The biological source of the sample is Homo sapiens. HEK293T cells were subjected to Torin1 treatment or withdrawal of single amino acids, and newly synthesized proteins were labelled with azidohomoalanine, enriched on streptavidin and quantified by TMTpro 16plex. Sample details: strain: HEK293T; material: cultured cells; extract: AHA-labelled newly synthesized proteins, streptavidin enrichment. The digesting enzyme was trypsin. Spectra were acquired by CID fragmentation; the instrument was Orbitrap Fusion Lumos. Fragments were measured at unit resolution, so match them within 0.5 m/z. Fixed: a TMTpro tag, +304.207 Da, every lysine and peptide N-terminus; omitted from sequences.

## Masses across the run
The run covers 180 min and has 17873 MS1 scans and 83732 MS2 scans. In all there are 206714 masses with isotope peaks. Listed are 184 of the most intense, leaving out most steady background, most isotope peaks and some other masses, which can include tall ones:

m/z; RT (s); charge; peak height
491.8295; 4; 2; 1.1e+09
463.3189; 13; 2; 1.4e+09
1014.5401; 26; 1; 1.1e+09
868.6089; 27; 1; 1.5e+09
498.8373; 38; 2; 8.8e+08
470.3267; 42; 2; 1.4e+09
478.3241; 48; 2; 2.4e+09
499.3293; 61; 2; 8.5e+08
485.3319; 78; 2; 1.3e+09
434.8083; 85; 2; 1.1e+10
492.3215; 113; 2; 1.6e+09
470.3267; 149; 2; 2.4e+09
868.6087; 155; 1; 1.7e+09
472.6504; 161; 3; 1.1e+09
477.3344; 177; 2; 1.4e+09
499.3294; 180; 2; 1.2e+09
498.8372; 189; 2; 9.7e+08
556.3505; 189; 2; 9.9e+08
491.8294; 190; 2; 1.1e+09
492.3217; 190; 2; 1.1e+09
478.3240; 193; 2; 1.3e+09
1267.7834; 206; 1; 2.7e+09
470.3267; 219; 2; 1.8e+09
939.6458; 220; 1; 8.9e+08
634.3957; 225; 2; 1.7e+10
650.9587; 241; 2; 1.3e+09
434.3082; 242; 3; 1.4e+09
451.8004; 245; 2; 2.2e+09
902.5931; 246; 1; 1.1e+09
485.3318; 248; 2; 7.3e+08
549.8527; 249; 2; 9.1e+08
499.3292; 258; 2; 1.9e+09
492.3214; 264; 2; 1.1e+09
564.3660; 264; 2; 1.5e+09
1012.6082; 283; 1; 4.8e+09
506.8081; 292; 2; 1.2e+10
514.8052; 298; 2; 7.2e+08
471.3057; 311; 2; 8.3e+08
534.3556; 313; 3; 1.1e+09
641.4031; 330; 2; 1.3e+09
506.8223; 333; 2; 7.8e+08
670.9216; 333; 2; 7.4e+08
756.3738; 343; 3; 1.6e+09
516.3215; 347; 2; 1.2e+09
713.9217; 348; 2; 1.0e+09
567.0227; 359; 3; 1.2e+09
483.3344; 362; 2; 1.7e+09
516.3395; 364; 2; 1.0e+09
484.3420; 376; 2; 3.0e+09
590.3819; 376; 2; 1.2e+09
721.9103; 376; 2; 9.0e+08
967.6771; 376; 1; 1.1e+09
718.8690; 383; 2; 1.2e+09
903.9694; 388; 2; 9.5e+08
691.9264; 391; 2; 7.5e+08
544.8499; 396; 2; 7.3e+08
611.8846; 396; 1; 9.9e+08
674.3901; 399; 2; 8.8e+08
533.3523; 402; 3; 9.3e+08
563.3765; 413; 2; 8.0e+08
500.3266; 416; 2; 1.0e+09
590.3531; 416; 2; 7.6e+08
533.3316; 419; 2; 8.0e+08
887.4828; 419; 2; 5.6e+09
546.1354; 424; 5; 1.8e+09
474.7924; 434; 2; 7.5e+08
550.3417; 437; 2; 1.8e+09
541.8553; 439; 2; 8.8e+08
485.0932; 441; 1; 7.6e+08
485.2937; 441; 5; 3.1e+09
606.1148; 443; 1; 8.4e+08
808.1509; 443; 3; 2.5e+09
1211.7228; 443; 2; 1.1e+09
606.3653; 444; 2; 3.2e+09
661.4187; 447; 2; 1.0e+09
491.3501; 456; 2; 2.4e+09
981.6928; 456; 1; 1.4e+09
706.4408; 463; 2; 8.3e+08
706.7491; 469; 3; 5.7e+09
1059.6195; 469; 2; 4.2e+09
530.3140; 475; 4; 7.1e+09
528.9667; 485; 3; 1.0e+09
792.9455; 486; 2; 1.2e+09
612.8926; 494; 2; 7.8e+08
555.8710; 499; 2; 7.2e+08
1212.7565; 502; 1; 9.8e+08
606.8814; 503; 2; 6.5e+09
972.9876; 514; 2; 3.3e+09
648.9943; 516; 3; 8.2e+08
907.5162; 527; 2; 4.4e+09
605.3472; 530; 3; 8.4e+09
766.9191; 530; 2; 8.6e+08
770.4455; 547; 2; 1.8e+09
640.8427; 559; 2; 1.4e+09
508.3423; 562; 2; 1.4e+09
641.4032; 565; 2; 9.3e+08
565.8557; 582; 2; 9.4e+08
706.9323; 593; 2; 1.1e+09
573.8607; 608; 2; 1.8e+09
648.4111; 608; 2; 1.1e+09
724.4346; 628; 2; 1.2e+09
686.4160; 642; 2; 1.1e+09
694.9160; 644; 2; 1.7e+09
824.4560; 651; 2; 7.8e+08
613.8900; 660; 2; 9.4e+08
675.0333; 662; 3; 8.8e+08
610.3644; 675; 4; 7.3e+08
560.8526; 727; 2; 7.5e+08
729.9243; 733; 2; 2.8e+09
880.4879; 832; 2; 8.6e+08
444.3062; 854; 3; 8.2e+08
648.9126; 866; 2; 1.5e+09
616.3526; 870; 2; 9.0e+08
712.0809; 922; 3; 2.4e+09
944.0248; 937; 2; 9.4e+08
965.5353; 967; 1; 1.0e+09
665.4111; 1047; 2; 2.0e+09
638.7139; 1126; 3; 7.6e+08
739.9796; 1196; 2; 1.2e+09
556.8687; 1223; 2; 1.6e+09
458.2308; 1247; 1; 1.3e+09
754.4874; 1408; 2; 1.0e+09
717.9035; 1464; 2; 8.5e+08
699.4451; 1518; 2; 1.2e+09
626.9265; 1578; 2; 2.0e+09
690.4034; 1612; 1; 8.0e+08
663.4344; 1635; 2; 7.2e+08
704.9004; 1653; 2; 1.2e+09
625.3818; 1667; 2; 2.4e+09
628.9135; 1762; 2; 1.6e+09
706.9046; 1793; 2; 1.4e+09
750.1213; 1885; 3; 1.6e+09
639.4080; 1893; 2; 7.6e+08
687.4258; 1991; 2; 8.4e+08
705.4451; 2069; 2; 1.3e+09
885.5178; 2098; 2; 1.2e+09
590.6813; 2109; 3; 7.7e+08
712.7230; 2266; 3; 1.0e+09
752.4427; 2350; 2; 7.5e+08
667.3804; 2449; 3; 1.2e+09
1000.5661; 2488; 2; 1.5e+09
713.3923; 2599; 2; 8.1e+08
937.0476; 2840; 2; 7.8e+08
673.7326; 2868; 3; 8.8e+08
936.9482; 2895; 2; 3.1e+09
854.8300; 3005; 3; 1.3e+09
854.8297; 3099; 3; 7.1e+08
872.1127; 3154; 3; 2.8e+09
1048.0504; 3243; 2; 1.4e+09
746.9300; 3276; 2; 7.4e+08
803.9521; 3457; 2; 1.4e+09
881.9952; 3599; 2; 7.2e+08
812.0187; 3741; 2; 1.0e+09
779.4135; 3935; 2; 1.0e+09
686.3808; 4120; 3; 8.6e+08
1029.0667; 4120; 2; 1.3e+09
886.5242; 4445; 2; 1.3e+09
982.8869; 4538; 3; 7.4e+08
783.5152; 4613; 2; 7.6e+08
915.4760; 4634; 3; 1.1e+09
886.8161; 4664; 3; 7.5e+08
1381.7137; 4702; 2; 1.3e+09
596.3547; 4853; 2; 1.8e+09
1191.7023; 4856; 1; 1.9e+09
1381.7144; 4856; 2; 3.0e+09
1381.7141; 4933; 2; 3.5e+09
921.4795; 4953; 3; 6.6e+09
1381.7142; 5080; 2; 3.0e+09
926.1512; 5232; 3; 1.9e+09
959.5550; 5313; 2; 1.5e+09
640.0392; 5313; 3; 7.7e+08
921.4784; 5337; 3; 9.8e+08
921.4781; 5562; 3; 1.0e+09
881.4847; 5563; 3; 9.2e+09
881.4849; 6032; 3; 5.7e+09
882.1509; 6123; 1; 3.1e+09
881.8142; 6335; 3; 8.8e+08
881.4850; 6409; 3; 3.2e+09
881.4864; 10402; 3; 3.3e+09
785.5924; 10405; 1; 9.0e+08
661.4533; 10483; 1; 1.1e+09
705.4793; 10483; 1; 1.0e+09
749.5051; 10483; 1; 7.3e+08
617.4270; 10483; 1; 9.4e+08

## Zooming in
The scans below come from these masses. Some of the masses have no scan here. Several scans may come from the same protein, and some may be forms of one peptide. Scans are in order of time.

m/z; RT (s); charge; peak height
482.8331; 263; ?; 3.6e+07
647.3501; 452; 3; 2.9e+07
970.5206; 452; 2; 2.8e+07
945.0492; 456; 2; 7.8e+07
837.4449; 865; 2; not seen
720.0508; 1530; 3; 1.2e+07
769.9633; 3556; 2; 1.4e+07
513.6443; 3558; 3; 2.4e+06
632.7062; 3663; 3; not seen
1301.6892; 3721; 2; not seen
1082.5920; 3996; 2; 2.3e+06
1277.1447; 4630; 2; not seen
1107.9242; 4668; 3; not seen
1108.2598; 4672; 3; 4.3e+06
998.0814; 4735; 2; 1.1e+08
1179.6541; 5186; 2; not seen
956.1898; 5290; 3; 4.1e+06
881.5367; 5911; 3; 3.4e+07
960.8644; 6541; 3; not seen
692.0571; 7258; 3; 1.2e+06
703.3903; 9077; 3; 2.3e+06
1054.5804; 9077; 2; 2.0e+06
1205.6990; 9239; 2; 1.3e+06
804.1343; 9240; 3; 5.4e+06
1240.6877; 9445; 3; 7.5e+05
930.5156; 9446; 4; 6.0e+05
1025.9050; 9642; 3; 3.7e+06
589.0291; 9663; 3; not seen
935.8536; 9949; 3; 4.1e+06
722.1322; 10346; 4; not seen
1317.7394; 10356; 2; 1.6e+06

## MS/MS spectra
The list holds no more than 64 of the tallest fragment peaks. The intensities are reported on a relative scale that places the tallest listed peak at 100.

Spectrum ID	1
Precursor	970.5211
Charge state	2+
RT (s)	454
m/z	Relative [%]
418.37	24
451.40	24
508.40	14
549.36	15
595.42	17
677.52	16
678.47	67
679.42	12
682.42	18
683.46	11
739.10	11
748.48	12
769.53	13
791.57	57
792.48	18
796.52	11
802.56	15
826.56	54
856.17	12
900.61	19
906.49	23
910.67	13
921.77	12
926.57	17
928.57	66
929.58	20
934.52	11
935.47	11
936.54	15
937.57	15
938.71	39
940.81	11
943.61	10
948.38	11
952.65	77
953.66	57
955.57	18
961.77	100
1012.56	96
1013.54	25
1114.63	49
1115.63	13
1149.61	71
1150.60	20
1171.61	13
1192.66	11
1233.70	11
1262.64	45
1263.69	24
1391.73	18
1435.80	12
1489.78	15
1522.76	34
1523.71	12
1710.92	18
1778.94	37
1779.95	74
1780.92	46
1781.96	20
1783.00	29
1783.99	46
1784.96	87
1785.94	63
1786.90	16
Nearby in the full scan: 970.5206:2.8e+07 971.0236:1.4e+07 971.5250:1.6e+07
Labelled peaks: b1 418.37; y1 451.40; y2 508.40; b2 549.36; y3 595.42; b3 678.47; b3+i 679.42; y4 682.42; y5 769.53; b4 791.57; b4+i 792.48; y6 826.56; a5 900.61; b5-H2O 910.67; b5 928.57; b5+i 929.58; y7 955.57; prec-H2O²⁺ 961.77; y8 1012.56; y8+i 1013.54; b7 1114.63; b7+i 1115.63; y9 1149.61; y9+i 1150.60; b8 1171.61; y10 1262.64; y10+i 1263.69; y11 1391.73; b12 1489.78; y12 1522.76; y12+i 1523.71
Sequence: LMELHGEGSSSGK (confidence 99%)
Source protein: Small ribosomal subunit protein eS1 (RPS3A, P61247)

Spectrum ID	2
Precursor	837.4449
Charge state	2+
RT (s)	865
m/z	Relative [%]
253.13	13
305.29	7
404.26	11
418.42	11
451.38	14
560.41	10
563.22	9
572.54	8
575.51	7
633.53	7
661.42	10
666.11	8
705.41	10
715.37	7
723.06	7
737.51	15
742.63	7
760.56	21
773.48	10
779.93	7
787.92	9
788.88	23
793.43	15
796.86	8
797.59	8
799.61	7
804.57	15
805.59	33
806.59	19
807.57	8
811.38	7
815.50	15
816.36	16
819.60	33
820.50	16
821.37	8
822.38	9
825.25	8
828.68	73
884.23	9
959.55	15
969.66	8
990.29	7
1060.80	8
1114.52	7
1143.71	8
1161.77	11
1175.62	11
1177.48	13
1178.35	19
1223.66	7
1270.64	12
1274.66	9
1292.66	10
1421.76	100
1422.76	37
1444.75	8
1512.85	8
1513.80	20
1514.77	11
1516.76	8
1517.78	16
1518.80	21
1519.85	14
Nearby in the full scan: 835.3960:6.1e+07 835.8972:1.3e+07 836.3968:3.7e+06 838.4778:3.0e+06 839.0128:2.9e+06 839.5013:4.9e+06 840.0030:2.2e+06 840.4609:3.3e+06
Labelled peaks: y2 253.13; b1 404.26; b3 560.41; a4 633.53; b4 661.42; y6 715.37; b5-H2O 742.63; b5 760.56; prec-H2O²⁺ 828.68; b7 959.55; y10 1114.52; b9-H2O 1143.71; b9 1161.77; y12 1270.64; b10-H2O 1274.66; b10 1292.66; b11 1421.76; b11+i 1422.76; b12 1518.80; b12+i 1519.85
Sequence: VGVTVAQTTMEPH (confidence 99%)
Source protein: Glutamine--tRNA ligase (QARS1, P47897)

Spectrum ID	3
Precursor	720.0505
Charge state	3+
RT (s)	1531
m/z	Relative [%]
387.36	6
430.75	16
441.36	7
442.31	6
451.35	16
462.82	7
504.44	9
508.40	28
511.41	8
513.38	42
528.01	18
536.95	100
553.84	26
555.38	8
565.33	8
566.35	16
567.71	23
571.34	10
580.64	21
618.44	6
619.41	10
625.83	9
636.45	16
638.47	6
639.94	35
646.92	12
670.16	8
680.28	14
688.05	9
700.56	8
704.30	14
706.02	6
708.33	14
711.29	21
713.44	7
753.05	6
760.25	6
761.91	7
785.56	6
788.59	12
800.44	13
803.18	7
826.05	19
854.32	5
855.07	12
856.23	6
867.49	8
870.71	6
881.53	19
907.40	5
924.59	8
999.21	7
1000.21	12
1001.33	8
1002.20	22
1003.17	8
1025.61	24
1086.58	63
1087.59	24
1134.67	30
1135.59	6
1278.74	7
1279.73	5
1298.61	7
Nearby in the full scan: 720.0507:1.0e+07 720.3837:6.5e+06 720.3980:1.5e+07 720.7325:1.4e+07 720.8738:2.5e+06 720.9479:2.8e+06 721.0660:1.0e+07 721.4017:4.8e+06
Labelled peaks: y4²⁺ 387.36; y5²⁺ 430.75; y1 451.35; y2 508.40; y7-H2O²⁺ 528.01; y7²⁺ 536.95; y3-H2O 618.44; y3-NH3 619.41; y3 636.45; b3 638.47; b11²⁺ 761.91; b4 785.56; b12²⁺ 826.05; b7 1086.58; b7+i 1087.59; b9 1298.61
Sequence: LGYFSVDPDSHQGK (confidence 99%)
Source protein: Glutamine--tRNA ligase (QARS1, P47897)

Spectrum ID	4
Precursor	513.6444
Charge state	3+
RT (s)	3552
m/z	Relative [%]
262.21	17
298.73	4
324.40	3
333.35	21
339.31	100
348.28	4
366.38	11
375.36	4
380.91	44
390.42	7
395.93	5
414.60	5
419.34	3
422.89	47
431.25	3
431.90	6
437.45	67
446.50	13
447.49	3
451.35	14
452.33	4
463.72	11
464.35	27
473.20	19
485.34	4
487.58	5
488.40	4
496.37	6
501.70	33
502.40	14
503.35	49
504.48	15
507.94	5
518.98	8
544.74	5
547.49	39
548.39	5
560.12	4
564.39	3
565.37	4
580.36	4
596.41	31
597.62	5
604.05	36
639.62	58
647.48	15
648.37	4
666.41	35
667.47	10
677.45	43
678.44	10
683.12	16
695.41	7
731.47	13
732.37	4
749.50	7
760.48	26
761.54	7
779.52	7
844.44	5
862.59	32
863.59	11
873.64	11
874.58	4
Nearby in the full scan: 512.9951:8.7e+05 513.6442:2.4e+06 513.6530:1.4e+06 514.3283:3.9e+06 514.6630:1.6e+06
Labelled peaks: y2 262.21; y3 333.35; a1 348.28; y7²⁺ 390.42; b6²⁺ 437.45; y5-H2O 485.34; y5 503.35; y5+i 504.48; b7²⁺ 518.98; b8²⁺ 547.49; b9²⁺ 604.05; b10²⁺ 639.62; b4 647.48; y6 666.41; y6+i 667.47; b11²⁺ 683.12; b5 760.48; b5+i 761.54; y7 779.52; b6 873.64
Sequence: ATGILLYGLASR (confidence 99%)
Source protein: Glutamine--tRNA ligase (QARS1, P47897)

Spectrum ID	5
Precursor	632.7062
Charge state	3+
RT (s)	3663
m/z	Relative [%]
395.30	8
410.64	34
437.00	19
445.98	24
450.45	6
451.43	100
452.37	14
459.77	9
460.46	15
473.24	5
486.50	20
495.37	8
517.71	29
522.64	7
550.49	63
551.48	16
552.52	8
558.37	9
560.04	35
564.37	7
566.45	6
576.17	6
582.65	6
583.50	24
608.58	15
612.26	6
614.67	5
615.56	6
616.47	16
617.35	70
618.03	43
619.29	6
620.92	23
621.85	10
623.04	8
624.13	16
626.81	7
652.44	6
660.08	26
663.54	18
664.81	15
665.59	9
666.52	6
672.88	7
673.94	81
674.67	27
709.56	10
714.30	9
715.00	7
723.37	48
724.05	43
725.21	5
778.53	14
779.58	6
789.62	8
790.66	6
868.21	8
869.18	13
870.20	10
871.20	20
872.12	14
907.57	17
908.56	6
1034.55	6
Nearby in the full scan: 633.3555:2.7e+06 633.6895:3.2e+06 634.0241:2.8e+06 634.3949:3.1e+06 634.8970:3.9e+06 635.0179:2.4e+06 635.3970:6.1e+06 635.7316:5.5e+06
Labelled peaks: b4²⁺ 395.30; b5-H2O²⁺ 437.00; y1 451.43; y1+i 452.37; b6-H2O²⁺ 486.50; y2 550.49; y2+i 551.48; b7²⁺ 560.04; b8-H2O²⁺ 608.58; b8²⁺ 617.35; b3 652.44; y3 663.54; b9²⁺ 673.94; b10²⁺ 723.37; y4 778.53; y4+i 779.58; b4 789.62; y5 907.57; y5+i 908.56
Sequence: LSFHTVEDLVK (confidence 99%)
Source protein: DNA polymerase epsilon catalytic subunit A (POLE, Q07864)

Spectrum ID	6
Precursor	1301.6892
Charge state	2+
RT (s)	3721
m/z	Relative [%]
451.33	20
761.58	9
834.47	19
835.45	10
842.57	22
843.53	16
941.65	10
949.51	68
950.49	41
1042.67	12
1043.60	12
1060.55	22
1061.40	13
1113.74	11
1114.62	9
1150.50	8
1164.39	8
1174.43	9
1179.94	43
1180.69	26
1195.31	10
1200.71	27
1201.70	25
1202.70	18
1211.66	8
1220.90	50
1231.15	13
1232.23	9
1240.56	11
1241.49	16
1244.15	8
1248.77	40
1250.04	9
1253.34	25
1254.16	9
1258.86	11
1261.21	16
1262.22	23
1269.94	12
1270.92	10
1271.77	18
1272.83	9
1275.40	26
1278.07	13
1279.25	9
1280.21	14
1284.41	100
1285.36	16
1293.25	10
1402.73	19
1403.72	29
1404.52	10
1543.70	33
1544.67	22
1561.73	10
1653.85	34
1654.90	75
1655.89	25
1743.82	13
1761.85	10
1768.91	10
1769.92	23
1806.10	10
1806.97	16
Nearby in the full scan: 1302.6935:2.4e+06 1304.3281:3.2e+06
Labelled peaks: y1 451.33; b5 834.47; b5+i 835.45; y4 842.57; y5 941.65; b6 949.51; b6+i 950.49; y6 1042.67; y7 1113.74; y7+i 1114.62; y8 1200.71; y8+i 1201.70; b10 1402.73; b12-NH3 1543.70; b12-NH3+i 1544.67; y12 1653.85; b14-NH3 1743.82; y13 1768.91
Sequence: ALTEDDPQEVSATVYLDK (confidence 99%)
Source protein: Gem-associated protein 4 (GEMIN4, P57678)

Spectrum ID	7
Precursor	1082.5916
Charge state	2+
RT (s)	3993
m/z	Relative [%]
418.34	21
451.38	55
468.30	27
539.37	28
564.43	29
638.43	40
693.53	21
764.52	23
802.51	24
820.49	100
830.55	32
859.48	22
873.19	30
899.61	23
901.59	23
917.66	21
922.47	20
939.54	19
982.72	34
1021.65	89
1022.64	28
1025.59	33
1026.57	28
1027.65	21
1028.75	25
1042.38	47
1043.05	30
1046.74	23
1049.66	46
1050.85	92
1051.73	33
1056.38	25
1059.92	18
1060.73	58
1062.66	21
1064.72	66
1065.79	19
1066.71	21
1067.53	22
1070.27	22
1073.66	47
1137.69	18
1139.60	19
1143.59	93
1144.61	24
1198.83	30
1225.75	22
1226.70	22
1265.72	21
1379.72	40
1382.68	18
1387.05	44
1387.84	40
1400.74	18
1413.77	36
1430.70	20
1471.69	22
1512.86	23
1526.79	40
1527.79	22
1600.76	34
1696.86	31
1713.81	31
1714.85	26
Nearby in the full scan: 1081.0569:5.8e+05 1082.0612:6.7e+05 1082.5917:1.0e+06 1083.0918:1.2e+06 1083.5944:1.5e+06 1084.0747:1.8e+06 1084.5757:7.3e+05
Labelled peaks: y1 451.38; b1 468.30; b2 539.37; y2 564.43; b3 638.43; y3 693.53; y4 764.52; y5-H2O 859.48; b5 899.61; y7 1021.65; y7+i 1022.64; prec-H2O²⁺ 1073.66; b7 1143.59; b7+i 1144.61; y9 1265.72; y10 1379.72; b10-H2O 1382.68; b10 1400.74; b11 1471.69; y11 1526.79; y11+i 1527.79; b12 1600.76; y13 1696.86; b13 1713.81; b13+i 1714.85
Sequence: YAVFNEDGSLAELK (confidence 99%)
Source protein: DNA polymerase epsilon catalytic subunit A (POLE, Q07864)

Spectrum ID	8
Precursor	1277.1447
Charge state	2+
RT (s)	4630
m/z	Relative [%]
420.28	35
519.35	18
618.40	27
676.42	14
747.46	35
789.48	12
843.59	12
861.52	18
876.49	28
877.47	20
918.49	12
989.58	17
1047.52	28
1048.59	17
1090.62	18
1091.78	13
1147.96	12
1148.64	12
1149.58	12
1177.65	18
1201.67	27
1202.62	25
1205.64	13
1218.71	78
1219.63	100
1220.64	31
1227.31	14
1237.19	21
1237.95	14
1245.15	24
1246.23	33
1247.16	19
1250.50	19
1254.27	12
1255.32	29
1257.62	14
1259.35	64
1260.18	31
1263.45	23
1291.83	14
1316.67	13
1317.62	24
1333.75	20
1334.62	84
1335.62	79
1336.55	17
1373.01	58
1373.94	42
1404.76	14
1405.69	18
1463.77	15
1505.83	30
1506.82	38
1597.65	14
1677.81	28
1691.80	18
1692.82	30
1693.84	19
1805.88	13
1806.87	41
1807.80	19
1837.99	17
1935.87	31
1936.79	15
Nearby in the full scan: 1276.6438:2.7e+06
Labelled peaks: b1 420.28; b2 519.35; b3 618.40; y5 676.42; b4 747.46; y6 789.48; b5-H2O 843.59; b5 861.52; y7 876.49; y7+i 877.47; b6 918.49; y8 989.58; b7 1047.52; b7+i 1048.59; y9 1090.62; y9+i 1091.78; b8 1148.64; b9-H2O or y10-NH3 1201.67; y10 1218.71; b9 1219.63; b9+i 1220.64; b10-H2O or y11-NH3 1316.67; b10-NH3 1317.62; y11 1333.75; b10 1334.62; b10+i 1335.62; y12 1404.76; y13 1505.83; y15 1691.80; y16 1805.88
Sequence: DVVENGETADQTLSLMEQLR via the M+1 peak (confidence 80%); or DVVEN[+0.9840]GETADQTLSLMEQLR (confidence 15%); or DVVENGETADQ[+0.9840]TLSLMEQLR (confidence 5%)
The extra dalton could be deamidation or an isotope peak.
Source protein: Glutamine--tRNA ligase (QARS1, P47897)

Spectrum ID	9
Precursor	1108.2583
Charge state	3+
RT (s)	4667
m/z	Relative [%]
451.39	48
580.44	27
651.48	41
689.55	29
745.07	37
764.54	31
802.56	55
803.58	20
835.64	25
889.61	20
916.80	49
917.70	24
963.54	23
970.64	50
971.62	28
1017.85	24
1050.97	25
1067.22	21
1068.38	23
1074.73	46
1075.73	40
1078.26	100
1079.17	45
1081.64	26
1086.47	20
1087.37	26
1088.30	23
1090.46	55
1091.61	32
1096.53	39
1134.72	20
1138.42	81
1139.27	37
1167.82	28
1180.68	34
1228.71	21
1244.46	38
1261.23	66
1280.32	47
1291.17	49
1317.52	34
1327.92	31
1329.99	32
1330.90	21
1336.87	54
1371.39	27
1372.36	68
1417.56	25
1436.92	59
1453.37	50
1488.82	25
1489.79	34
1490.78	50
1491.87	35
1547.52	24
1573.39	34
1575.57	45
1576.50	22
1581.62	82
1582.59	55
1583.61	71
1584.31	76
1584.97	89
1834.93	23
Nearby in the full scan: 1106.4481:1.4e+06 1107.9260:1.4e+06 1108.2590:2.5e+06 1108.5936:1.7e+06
Labelled peaks: y1 451.39; y2 580.44; y3 651.48; b4 689.55; y10²⁺ 745.07; y4 764.54; b5 802.56; b5+i 803.58; y5 835.64; b6 889.61; y13²⁺ 916.80; y6 963.54; b7-H2O 970.64; b7-H2O+i 971.62; y15²⁺ 1017.85; b18²⁺ 1180.68; y8 1228.71; b19²⁺ 1244.46; y19²⁺ 1261.23; b20²⁺ 1280.32; y20²⁺ 1317.52; b21²⁺ 1336.87; b22²⁺ 1372.36; y22²⁺ 1417.56; b23²⁺ 1436.92; y23²⁺ 1453.37; y10 1488.82; b11 1490.78; b11+i 1491.87; b14 1834.93
Sequence: LATVISVWNSDTQN[+0.9840]PYHQQALAEK (confidence 60%); or LATVISVWNSDTQ[+0.9840]NPYHQQALAEK (confidence 25%); or LATVISVWN[+0.9840]SDTQNPYHQQALAEK (confidence 15%)
The doubt is over which residue is modified.
Source protein: Gem-associated protein 4 (GEMIN4, P57678)

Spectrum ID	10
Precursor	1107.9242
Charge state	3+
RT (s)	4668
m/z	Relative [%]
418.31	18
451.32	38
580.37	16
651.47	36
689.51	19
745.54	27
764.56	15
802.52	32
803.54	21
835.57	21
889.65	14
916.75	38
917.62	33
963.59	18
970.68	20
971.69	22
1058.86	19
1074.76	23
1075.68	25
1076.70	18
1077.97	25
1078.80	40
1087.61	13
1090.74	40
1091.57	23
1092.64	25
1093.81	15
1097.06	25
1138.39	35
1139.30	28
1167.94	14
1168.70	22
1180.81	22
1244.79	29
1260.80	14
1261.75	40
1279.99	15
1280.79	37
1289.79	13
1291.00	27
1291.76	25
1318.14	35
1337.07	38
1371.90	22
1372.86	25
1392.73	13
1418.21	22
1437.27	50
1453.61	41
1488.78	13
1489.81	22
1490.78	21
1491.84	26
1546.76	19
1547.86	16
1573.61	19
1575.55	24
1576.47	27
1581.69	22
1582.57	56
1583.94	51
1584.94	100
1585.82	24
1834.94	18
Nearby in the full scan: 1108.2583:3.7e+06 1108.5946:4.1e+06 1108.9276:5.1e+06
Labelled peaks: b1 418.31; y1 451.32; y2 580.37; y3 651.47; b4 689.51; y4 764.56; b5 802.52; b5+i 803.54; y5 835.57; b6 889.65; y13²⁺ 916.75; y6 963.59; b7-H2O 970.68; y16²⁺ 1074.76; y17²⁺ 1167.94; y19²⁺ or a9 1260.80; b20²⁺ 1279.99; b22²⁺ 1371.90; y10 1488.78
Sequence: LATVISVWNSDTQNPYHQQALAEK (confidence 99%)
Source protein: Gem-associated protein 4 (GEMIN4, P57678)

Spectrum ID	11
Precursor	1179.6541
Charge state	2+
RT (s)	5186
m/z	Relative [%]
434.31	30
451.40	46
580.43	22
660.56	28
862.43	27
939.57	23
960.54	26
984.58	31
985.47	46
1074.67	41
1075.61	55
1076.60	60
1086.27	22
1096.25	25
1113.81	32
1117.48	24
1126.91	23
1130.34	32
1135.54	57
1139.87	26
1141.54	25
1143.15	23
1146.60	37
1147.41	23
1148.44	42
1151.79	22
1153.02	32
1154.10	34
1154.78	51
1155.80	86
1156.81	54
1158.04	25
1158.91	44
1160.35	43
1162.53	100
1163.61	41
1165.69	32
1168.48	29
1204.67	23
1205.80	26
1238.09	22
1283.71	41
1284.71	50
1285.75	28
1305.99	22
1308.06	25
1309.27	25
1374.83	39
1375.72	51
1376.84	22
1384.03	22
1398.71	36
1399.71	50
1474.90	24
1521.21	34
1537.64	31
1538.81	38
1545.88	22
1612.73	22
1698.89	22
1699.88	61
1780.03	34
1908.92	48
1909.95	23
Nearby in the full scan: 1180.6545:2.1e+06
Labelled peaks: b1 434.31; y1 451.40; y2 580.43; b3 660.56; b6 960.54; y5 984.58; b7 1075.61; y7 1154.78; b8 1204.67; y8 1283.71; b10 1374.83; y9 1398.71; y12 1698.89
Sequence: ELLSNVDEGIYQLEK (confidence 99%)
Source protein: Rho guanine nucleotide exchange factor 2 (ARHGEF2, Q92974)

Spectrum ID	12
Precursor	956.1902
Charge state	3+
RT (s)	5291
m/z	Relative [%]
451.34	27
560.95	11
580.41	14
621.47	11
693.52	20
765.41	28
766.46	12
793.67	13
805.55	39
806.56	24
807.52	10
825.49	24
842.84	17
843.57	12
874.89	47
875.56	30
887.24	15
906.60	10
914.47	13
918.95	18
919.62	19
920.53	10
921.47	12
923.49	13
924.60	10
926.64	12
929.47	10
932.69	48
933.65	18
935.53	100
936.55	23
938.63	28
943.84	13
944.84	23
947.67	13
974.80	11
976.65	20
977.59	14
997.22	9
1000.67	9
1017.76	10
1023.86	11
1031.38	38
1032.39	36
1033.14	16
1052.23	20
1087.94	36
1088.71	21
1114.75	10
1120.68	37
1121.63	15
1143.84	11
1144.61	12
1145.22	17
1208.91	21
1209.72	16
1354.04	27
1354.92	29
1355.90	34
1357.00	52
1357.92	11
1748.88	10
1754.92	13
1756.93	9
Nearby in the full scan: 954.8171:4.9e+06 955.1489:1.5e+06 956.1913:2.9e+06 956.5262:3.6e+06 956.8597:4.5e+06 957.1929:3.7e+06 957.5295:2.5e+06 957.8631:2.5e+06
Labelled peaks: y1 451.34; y2 580.41; y3 693.52; b4 765.41; b4+i 766.46; y4 806.56; y4+i 807.52; y13²⁺ 874.89; y5 919.62; y5+i 920.53; a6 921.47; b16²⁺ 974.80; y6 976.65; y6+i 977.59; b17²⁺ 1031.38; b18²⁺ 1087.94; b19²⁺ 1144.61; b20²⁺ 1208.91
Sequence: SNQMPSLGALYSAEHGLLLEK (confidence 90%)
Source protein: DNA polymerase epsilon catalytic subunit A (POLE, Q07864)

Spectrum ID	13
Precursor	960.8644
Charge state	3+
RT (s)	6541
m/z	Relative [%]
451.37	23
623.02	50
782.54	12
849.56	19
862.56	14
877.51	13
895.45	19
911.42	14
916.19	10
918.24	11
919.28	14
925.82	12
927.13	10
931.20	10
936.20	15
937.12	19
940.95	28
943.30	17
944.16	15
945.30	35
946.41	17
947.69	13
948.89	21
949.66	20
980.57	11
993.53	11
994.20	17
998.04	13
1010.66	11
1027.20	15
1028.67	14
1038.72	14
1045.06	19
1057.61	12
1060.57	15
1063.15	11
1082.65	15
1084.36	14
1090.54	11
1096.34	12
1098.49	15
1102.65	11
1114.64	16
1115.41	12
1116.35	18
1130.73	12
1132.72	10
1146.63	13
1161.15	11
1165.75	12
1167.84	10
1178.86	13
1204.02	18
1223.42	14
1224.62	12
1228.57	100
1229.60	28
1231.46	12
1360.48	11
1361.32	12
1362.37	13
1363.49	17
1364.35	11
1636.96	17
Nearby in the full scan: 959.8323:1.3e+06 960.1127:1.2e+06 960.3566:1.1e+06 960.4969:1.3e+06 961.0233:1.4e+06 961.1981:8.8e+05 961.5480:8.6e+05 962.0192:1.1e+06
Labelled peaks: y1 451.37; b8²⁺ 623.02; y4 782.54; b13²⁺ 862.56; y5-H2O 877.51; y5 895.45; b14-H2O²⁺ 927.13; b14²⁺ 936.20; b15²⁺ or y6-NH3 993.53; y6 1010.66; b17²⁺ 1114.64; y8 1228.57; y8+i 1229.60; y19²⁺ 1231.46; y12 1636.96
Sequence: DDLVERPDPVVLAFDIETTK (confidence 90%)
Source protein: DNA polymerase epsilon catalytic subunit A (POLE, Q07864)

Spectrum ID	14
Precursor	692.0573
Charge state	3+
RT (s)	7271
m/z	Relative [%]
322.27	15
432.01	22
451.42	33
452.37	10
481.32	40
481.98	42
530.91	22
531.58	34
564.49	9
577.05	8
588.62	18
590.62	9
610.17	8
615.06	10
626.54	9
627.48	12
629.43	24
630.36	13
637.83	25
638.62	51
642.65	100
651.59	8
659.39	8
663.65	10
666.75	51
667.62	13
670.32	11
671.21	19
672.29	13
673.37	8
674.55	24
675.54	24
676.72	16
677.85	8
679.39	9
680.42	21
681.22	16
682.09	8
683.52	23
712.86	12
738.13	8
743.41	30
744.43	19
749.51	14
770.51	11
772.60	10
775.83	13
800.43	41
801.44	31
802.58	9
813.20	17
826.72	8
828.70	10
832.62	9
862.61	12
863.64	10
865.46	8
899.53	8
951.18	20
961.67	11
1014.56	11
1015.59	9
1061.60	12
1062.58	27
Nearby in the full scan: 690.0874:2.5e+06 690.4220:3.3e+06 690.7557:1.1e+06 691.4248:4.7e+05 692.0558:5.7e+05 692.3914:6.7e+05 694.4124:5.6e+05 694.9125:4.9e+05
Labelled peaks: b6²⁺ 481.32; b8²⁺ 588.62; y5 629.43; y5+i 630.36; b9²⁺ 637.83; y12²⁺ 663.65; b10²⁺ 666.75; y6 743.41; y6+i 744.43; b4 749.51; y7 800.43; b5 862.61; y8 899.53; b6 961.67; y9 1014.56; y9+i 1015.59
Sequence: MLSLLVVDVGNPEEVR (confidence 90%)
Source protein: Gem-associated protein 4 (GEMIN4, P57678)

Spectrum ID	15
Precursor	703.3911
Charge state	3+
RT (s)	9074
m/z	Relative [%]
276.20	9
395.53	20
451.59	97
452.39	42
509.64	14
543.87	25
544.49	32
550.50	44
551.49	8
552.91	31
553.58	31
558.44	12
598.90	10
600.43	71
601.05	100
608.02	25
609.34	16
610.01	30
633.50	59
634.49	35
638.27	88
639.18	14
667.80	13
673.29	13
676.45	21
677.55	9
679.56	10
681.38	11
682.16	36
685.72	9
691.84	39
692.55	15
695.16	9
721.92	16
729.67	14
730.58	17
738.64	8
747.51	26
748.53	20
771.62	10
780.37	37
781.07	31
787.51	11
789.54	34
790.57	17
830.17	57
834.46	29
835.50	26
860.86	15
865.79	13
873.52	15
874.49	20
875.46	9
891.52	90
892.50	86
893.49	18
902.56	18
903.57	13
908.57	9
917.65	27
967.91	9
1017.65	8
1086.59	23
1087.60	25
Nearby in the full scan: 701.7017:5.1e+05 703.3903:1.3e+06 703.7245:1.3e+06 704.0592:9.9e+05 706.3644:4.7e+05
Labelled peaks: y2 276.20; b8-H2O²⁺ 600.43; b8²⁺ 609.34; y5 633.50; b9²⁺ 638.27; b3 676.45; b3+i 677.55; b10²⁺ 681.38; b11-H2O²⁺ 729.67; b11²⁺ 738.64; y6 747.51; b4 789.54; b4+i 790.57; y7 834.46; b13²⁺ 860.86; y8-H2O 873.52; y8 891.52; b5 902.56; b5+i 903.57; b15²⁺ 967.91; b6 1017.65
Sequence: LEELIDSLGSNPFLTR (confidence 99%)
Source protein: HAUS augmin-like complex subunit 6 (HAUS6, Q7Z4H7)

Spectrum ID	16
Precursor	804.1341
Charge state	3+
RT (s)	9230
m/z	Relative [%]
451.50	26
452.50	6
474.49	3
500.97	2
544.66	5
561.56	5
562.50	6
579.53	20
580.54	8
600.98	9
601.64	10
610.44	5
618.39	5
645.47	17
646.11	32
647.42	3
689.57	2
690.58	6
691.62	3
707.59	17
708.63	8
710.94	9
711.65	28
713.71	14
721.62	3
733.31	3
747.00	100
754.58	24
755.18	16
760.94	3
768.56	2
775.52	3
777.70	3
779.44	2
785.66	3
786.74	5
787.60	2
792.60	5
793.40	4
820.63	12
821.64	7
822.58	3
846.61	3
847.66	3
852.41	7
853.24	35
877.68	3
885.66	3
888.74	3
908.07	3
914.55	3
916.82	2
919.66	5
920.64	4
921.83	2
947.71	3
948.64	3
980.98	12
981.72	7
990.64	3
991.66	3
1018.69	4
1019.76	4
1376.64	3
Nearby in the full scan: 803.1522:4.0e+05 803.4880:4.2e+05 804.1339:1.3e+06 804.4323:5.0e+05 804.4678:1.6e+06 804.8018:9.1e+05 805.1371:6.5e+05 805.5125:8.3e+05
Labelled peaks: y1 451.50; y1+i 452.50; y2-NH3 562.50; y2 579.53; y2+i 580.54; b9-H2O²⁺ 600.98; b3 618.39; b10²⁺ 645.47; y3-H2O 689.57; y3-NH3 690.58; y3-NH3+i 691.62; y3 707.59; y3+i 708.63; b11²⁺ 710.94; y4 820.63; y4+i 821.64; b5 846.61; b15²⁺ 916.82; b6 947.71; b16²⁺ 980.98; b7 1018.69
Sequence: ALEDITASIAMAVIQQK (confidence 99%)
Source protein: Gem-associated protein 4 (GEMIN4, P57678)

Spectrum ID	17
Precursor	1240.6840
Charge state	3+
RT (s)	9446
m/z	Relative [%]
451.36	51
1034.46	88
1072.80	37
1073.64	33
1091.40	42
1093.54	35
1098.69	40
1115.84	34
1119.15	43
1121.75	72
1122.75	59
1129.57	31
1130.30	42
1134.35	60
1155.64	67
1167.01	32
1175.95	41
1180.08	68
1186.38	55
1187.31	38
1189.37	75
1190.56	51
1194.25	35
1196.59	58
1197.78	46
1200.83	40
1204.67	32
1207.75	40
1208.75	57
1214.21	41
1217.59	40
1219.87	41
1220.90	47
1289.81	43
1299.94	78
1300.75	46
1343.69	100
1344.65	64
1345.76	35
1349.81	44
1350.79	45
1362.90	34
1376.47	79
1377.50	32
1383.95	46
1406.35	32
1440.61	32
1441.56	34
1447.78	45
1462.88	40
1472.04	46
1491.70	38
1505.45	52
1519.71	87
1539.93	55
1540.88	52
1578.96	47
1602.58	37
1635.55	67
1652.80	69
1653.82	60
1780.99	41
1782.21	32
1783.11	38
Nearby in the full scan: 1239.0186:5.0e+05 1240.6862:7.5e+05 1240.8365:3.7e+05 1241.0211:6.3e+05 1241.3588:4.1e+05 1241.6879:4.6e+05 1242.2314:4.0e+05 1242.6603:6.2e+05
Labelled peaks: none made
Sequence: unidentified

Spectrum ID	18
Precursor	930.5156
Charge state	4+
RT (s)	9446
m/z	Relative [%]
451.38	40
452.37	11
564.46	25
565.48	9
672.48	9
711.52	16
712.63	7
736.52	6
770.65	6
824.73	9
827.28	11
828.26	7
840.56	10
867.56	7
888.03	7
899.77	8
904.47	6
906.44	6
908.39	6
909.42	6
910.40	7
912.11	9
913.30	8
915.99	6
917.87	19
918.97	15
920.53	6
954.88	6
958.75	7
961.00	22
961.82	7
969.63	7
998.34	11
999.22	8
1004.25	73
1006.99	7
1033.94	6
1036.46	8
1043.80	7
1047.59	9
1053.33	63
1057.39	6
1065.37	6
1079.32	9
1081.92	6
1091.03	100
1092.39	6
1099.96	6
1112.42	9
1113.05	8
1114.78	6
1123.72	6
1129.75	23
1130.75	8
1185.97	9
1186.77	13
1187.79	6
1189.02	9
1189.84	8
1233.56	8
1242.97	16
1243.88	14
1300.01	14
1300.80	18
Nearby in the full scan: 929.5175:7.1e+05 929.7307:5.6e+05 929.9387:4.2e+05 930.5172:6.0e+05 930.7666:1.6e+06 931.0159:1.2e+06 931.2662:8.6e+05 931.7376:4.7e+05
Labelled peaks: y1 451.38; y1+i 452.37; y2 564.46; y2+i 565.48; b9²⁺ 672.48; y3 711.52; y3+i 712.63; b4 736.52; y4 840.56; b7-H2O 1047.59; y17²⁺ 1091.03; b19²⁺ 1185.97; y19²⁺ 1189.02; b20²⁺ 1242.97; b21²⁺ 1300.01
Sequence: NSTELSEMFPVLPGSHLLLNNPALEFIK (confidence 90%)
Source protein: DNA polymerase epsilon catalytic subunit A (POLE, Q07864)

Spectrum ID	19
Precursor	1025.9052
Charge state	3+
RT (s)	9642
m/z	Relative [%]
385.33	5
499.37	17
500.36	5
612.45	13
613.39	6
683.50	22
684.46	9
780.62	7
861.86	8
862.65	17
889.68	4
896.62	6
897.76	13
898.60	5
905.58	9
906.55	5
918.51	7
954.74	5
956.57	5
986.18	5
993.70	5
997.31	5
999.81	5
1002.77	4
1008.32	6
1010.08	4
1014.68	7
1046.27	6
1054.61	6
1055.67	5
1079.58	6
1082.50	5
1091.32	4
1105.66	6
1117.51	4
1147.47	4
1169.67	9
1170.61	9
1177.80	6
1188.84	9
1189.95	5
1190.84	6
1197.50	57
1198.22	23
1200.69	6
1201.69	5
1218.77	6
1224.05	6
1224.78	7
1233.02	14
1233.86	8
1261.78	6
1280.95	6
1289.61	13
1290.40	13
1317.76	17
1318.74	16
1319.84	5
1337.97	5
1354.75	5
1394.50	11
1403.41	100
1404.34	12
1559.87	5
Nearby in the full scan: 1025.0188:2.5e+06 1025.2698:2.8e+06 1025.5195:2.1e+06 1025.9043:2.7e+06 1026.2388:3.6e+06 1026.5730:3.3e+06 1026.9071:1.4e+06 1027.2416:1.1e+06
Labelled peaks: y3 385.33; y4 499.37; y4+i 500.36; y5 612.45; y5+i 613.39; y6 683.50; y6+i 684.46; y8 896.62; b14²⁺ 897.76; b6 905.58; b6+i 906.55; y18²⁺ 986.18; y10 1054.61; b8 1105.66; y11 1169.67; b20²⁺ 1197.50; b9-H2O 1200.69; b9-H2O+i 1201.69; b9 1218.77; b21²⁺ 1233.02; b22²⁺ 1289.61; b10 1317.76; b10+i 1318.74; b12 1559.87
Sequence: EVVSSVLSLVNQYALDGTNVAINIPR (confidence 99%)
Source protein: HAUS augmin-like complex subunit 6 (HAUS6, Q7Z4H7)

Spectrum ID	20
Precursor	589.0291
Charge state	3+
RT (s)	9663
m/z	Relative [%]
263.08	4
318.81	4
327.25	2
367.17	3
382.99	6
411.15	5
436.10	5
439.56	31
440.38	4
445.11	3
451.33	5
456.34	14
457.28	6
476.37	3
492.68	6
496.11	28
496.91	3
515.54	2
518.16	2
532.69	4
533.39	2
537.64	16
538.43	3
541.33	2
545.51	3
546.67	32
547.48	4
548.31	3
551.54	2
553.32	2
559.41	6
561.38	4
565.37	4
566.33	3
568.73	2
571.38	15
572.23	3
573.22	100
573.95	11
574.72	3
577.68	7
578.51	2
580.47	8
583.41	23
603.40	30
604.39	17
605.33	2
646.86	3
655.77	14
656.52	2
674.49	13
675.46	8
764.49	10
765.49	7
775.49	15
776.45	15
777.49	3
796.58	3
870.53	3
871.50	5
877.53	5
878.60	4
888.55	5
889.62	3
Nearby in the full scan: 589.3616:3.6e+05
Labelled peaks: b5²⁺ 439.56; y4 456.34; b6²⁺ 496.11; b7-H2O²⁺ 537.64; b7²⁺ 546.67; b8-H2O²⁺ 573.22; prec-H2O³⁺ 583.41; y5 603.40; b9²⁺ 655.77; y6 674.49; b4 764.49; b4+i 765.49; y7 775.49; b5 877.53; y8 888.55; y8+i 889.62
Sequence: FLAQILTAFPALR (confidence 99%)
Source protein: Gem-associated protein 4 (GEMIN4, P57678)

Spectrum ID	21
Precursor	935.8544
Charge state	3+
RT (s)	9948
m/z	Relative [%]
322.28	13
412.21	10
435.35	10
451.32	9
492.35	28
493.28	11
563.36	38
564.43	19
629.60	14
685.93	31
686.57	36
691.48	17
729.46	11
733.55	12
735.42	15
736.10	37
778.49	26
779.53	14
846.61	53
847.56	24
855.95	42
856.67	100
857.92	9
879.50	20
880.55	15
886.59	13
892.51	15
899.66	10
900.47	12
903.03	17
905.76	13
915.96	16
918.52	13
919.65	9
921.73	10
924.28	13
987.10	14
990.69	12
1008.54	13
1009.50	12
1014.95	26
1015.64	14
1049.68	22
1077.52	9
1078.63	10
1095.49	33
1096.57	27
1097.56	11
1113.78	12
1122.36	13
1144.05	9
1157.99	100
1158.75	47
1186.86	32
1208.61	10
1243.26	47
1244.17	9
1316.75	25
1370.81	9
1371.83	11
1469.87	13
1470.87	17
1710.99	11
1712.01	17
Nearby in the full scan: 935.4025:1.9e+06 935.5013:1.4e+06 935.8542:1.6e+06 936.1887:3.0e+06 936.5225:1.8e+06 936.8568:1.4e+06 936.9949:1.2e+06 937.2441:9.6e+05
Labelled peaks: y2 322.28; y3 435.35; y4 492.35; y4+i 493.28; y5 563.36; b8²⁺ 629.60; b9²⁺ 685.93; y6 691.48; b4 733.55; y7 778.49; y7+i 779.53; b5 846.61; b5+i 847.56; b12²⁺ 855.95; y8 879.50; b13²⁺ 899.66; y9 1008.54; b15²⁺ 1014.95; y10-H2O 1077.52; y10-NH3 1078.63; y10 1095.49; y10+i 1096.57; b17²⁺ 1122.36; b18²⁺ 1157.99; y11 1208.61; b9 1370.81; b10 1469.87; b12 1710.99
Sequence: SILDLPWQIVQISETSQAGLFR (confidence 99%)
Source protein: DNA polymerase epsilon catalytic subunit A (POLE, Q07864)

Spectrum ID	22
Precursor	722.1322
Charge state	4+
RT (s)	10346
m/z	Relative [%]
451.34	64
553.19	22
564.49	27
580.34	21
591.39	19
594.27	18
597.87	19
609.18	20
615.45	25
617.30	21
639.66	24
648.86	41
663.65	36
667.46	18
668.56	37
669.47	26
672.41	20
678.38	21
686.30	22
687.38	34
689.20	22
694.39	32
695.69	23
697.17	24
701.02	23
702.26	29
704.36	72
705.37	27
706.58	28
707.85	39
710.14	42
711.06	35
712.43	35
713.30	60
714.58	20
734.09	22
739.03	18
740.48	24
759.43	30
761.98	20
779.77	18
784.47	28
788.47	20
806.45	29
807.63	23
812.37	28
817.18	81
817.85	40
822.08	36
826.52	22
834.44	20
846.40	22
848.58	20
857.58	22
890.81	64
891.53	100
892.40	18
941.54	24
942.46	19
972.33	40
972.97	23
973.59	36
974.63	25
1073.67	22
Labelled peaks: b3 668.56; y5 686.30; y11²⁺ 695.69; y12²⁺ 759.43; y13²⁺ 817.18; b5 826.52; y14²⁺ 890.81; b6 941.54; y15²⁺ 972.33
Sequence: VTYASDYFDQLYAWAVELIRR via the M+2 peak (confidence 65%); or another sequence or form (confidence 35%)
Source protein: Glutamine--tRNA ligase (QARS1, P47897), if the peptide is right

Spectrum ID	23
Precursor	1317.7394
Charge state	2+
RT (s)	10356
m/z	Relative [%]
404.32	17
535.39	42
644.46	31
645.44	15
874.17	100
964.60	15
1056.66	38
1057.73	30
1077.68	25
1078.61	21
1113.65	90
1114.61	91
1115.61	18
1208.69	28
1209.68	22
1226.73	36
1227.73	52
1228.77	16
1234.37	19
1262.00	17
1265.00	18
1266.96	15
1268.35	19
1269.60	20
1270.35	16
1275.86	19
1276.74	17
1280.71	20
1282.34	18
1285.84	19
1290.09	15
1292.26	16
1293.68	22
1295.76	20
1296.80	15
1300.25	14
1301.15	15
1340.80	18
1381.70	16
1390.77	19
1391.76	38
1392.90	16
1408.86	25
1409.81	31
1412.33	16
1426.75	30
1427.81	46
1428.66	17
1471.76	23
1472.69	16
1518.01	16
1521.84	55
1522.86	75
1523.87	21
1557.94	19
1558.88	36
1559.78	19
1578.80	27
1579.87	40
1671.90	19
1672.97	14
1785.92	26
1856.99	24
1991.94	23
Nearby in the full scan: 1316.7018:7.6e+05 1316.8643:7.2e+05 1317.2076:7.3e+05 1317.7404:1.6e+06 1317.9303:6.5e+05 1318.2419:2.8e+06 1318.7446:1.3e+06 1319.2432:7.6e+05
Labelled peaks: b1 404.32; b2 535.39; y6 644.46; y6+i 645.44; b6 964.60; y10 1056.66; y10+i 1057.73; b7 1077.68; b7+i 1078.61; y11 1113.65; b8 1208.69; y12 1226.73; b9 1295.76; b9+i 1296.80; b10-H2O 1390.77; b10-NH3 1391.76; b10-NH3+i 1392.90; b10 or y14-H2O 1408.86; y14-NH3 1409.81; y14 1426.75; b11 1521.84; y15 1557.94; b12 1578.80
Sequence: VMPFANLMSLLGPSIDSVAVLR (confidence 90%)
Source protein: DNA-directed RNA polymerase III subunit RPC5 (POLR3E, Q9NVU0)

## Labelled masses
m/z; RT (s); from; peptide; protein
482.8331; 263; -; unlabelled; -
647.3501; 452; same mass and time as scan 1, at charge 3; LMELHGEGSSSGK; RPS3A
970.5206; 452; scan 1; LMELHGEGSSSGK; RPS3A
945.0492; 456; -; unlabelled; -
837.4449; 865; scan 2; VGVTVAQTTMEPH; QARS1
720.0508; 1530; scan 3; LGYFSVDPDSHQGK; QARS1
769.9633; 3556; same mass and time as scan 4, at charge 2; ATGILLYGLASR; QARS1
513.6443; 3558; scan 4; ATGILLYGLASR; QARS1
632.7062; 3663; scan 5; LSFHTVEDLVK; POLE
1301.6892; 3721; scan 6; ALTEDDPQEVSATVYLDK; GEMIN4
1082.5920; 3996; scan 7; YAVFNEDGSLAELK; POLE
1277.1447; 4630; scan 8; DVVENGETADQTLSLMEQLR via the M+1 peak (uncertain); QARS1
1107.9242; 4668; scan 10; LATVISVWNSDTQNPYHQQALAEK; GEMIN4
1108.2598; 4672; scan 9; LATVISVWNSDTQN[+0.9840]PYHQQALAEK (site uncertain); GEMIN4
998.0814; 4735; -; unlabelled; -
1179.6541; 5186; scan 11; ELLSNVDEGIYQLEK; ARHGEF2
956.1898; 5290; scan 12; SNQMPSLGALYSAEHGLLLEK; POLE
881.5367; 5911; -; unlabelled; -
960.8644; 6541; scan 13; DDLVERPDPVVLAFDIETTK; POLE
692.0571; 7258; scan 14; MLSLLVVDVGNPEEVR; GEMIN4
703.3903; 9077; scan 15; LEELIDSLGSNPFLTR; HAUS6
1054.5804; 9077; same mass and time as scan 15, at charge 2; LEELIDSLGSNPFLTR; HAUS6
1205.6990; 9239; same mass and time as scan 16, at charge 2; ALEDITASIAMAVIQQK; GEMIN4
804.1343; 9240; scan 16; ALEDITASIAMAVIQQK; GEMIN4
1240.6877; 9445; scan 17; unlabelled; -
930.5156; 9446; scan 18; NSTELSEMFPVLPGSHLLLNNPALEFIK; POLE
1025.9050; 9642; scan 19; EVVSSVLSLVNQYALDGTNVAINIPR; HAUS6
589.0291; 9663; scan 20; FLAQILTAFPALR; GEMIN4
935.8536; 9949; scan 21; SILDLPWQIVQISETSQAGLFR; POLE
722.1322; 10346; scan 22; VTYASDYFDQLYAWAVELIRR via the M+2 peak (uncertain); QARS1, if the peptide is right
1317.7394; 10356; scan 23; VMPFANLMSLLGPSIDSVAVLR; POLR3E

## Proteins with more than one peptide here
- Scans 2, 3, 4 and 8: 4 peptides of Glutamine--tRNA ligase (QARS1, P47897). These scans cover residues 51-62, 206-225, 539-551 and 746-759 of its 775 residues. Scan 22 may belong here too.
- Scans 5, 7, 12, 13, 18 and 21: 6 peptides of DNA polymerase epsilon catalytic subunit A (POLE, Q07864). These scans cover residues 155-165, 261-280, 956-969, 1325-1346, 1520-1540 and 2079-2106 of its 2286 residues.
- Scans 6, 9, 10, 14, 16 and 20: 5 peptides of Gem-associated protein 4 (GEMIN4, P57678). These scans cover residues 251-292, 398-414, 577-589 and 832-847 of its 1058 residues.
- Scans 15 and 19: 2 peptides of HAUS augmin-like complex subunit 6 (HAUS6, Q7Z4H7). These scans cover residues 253-278 and 563-578 of its 955 residues.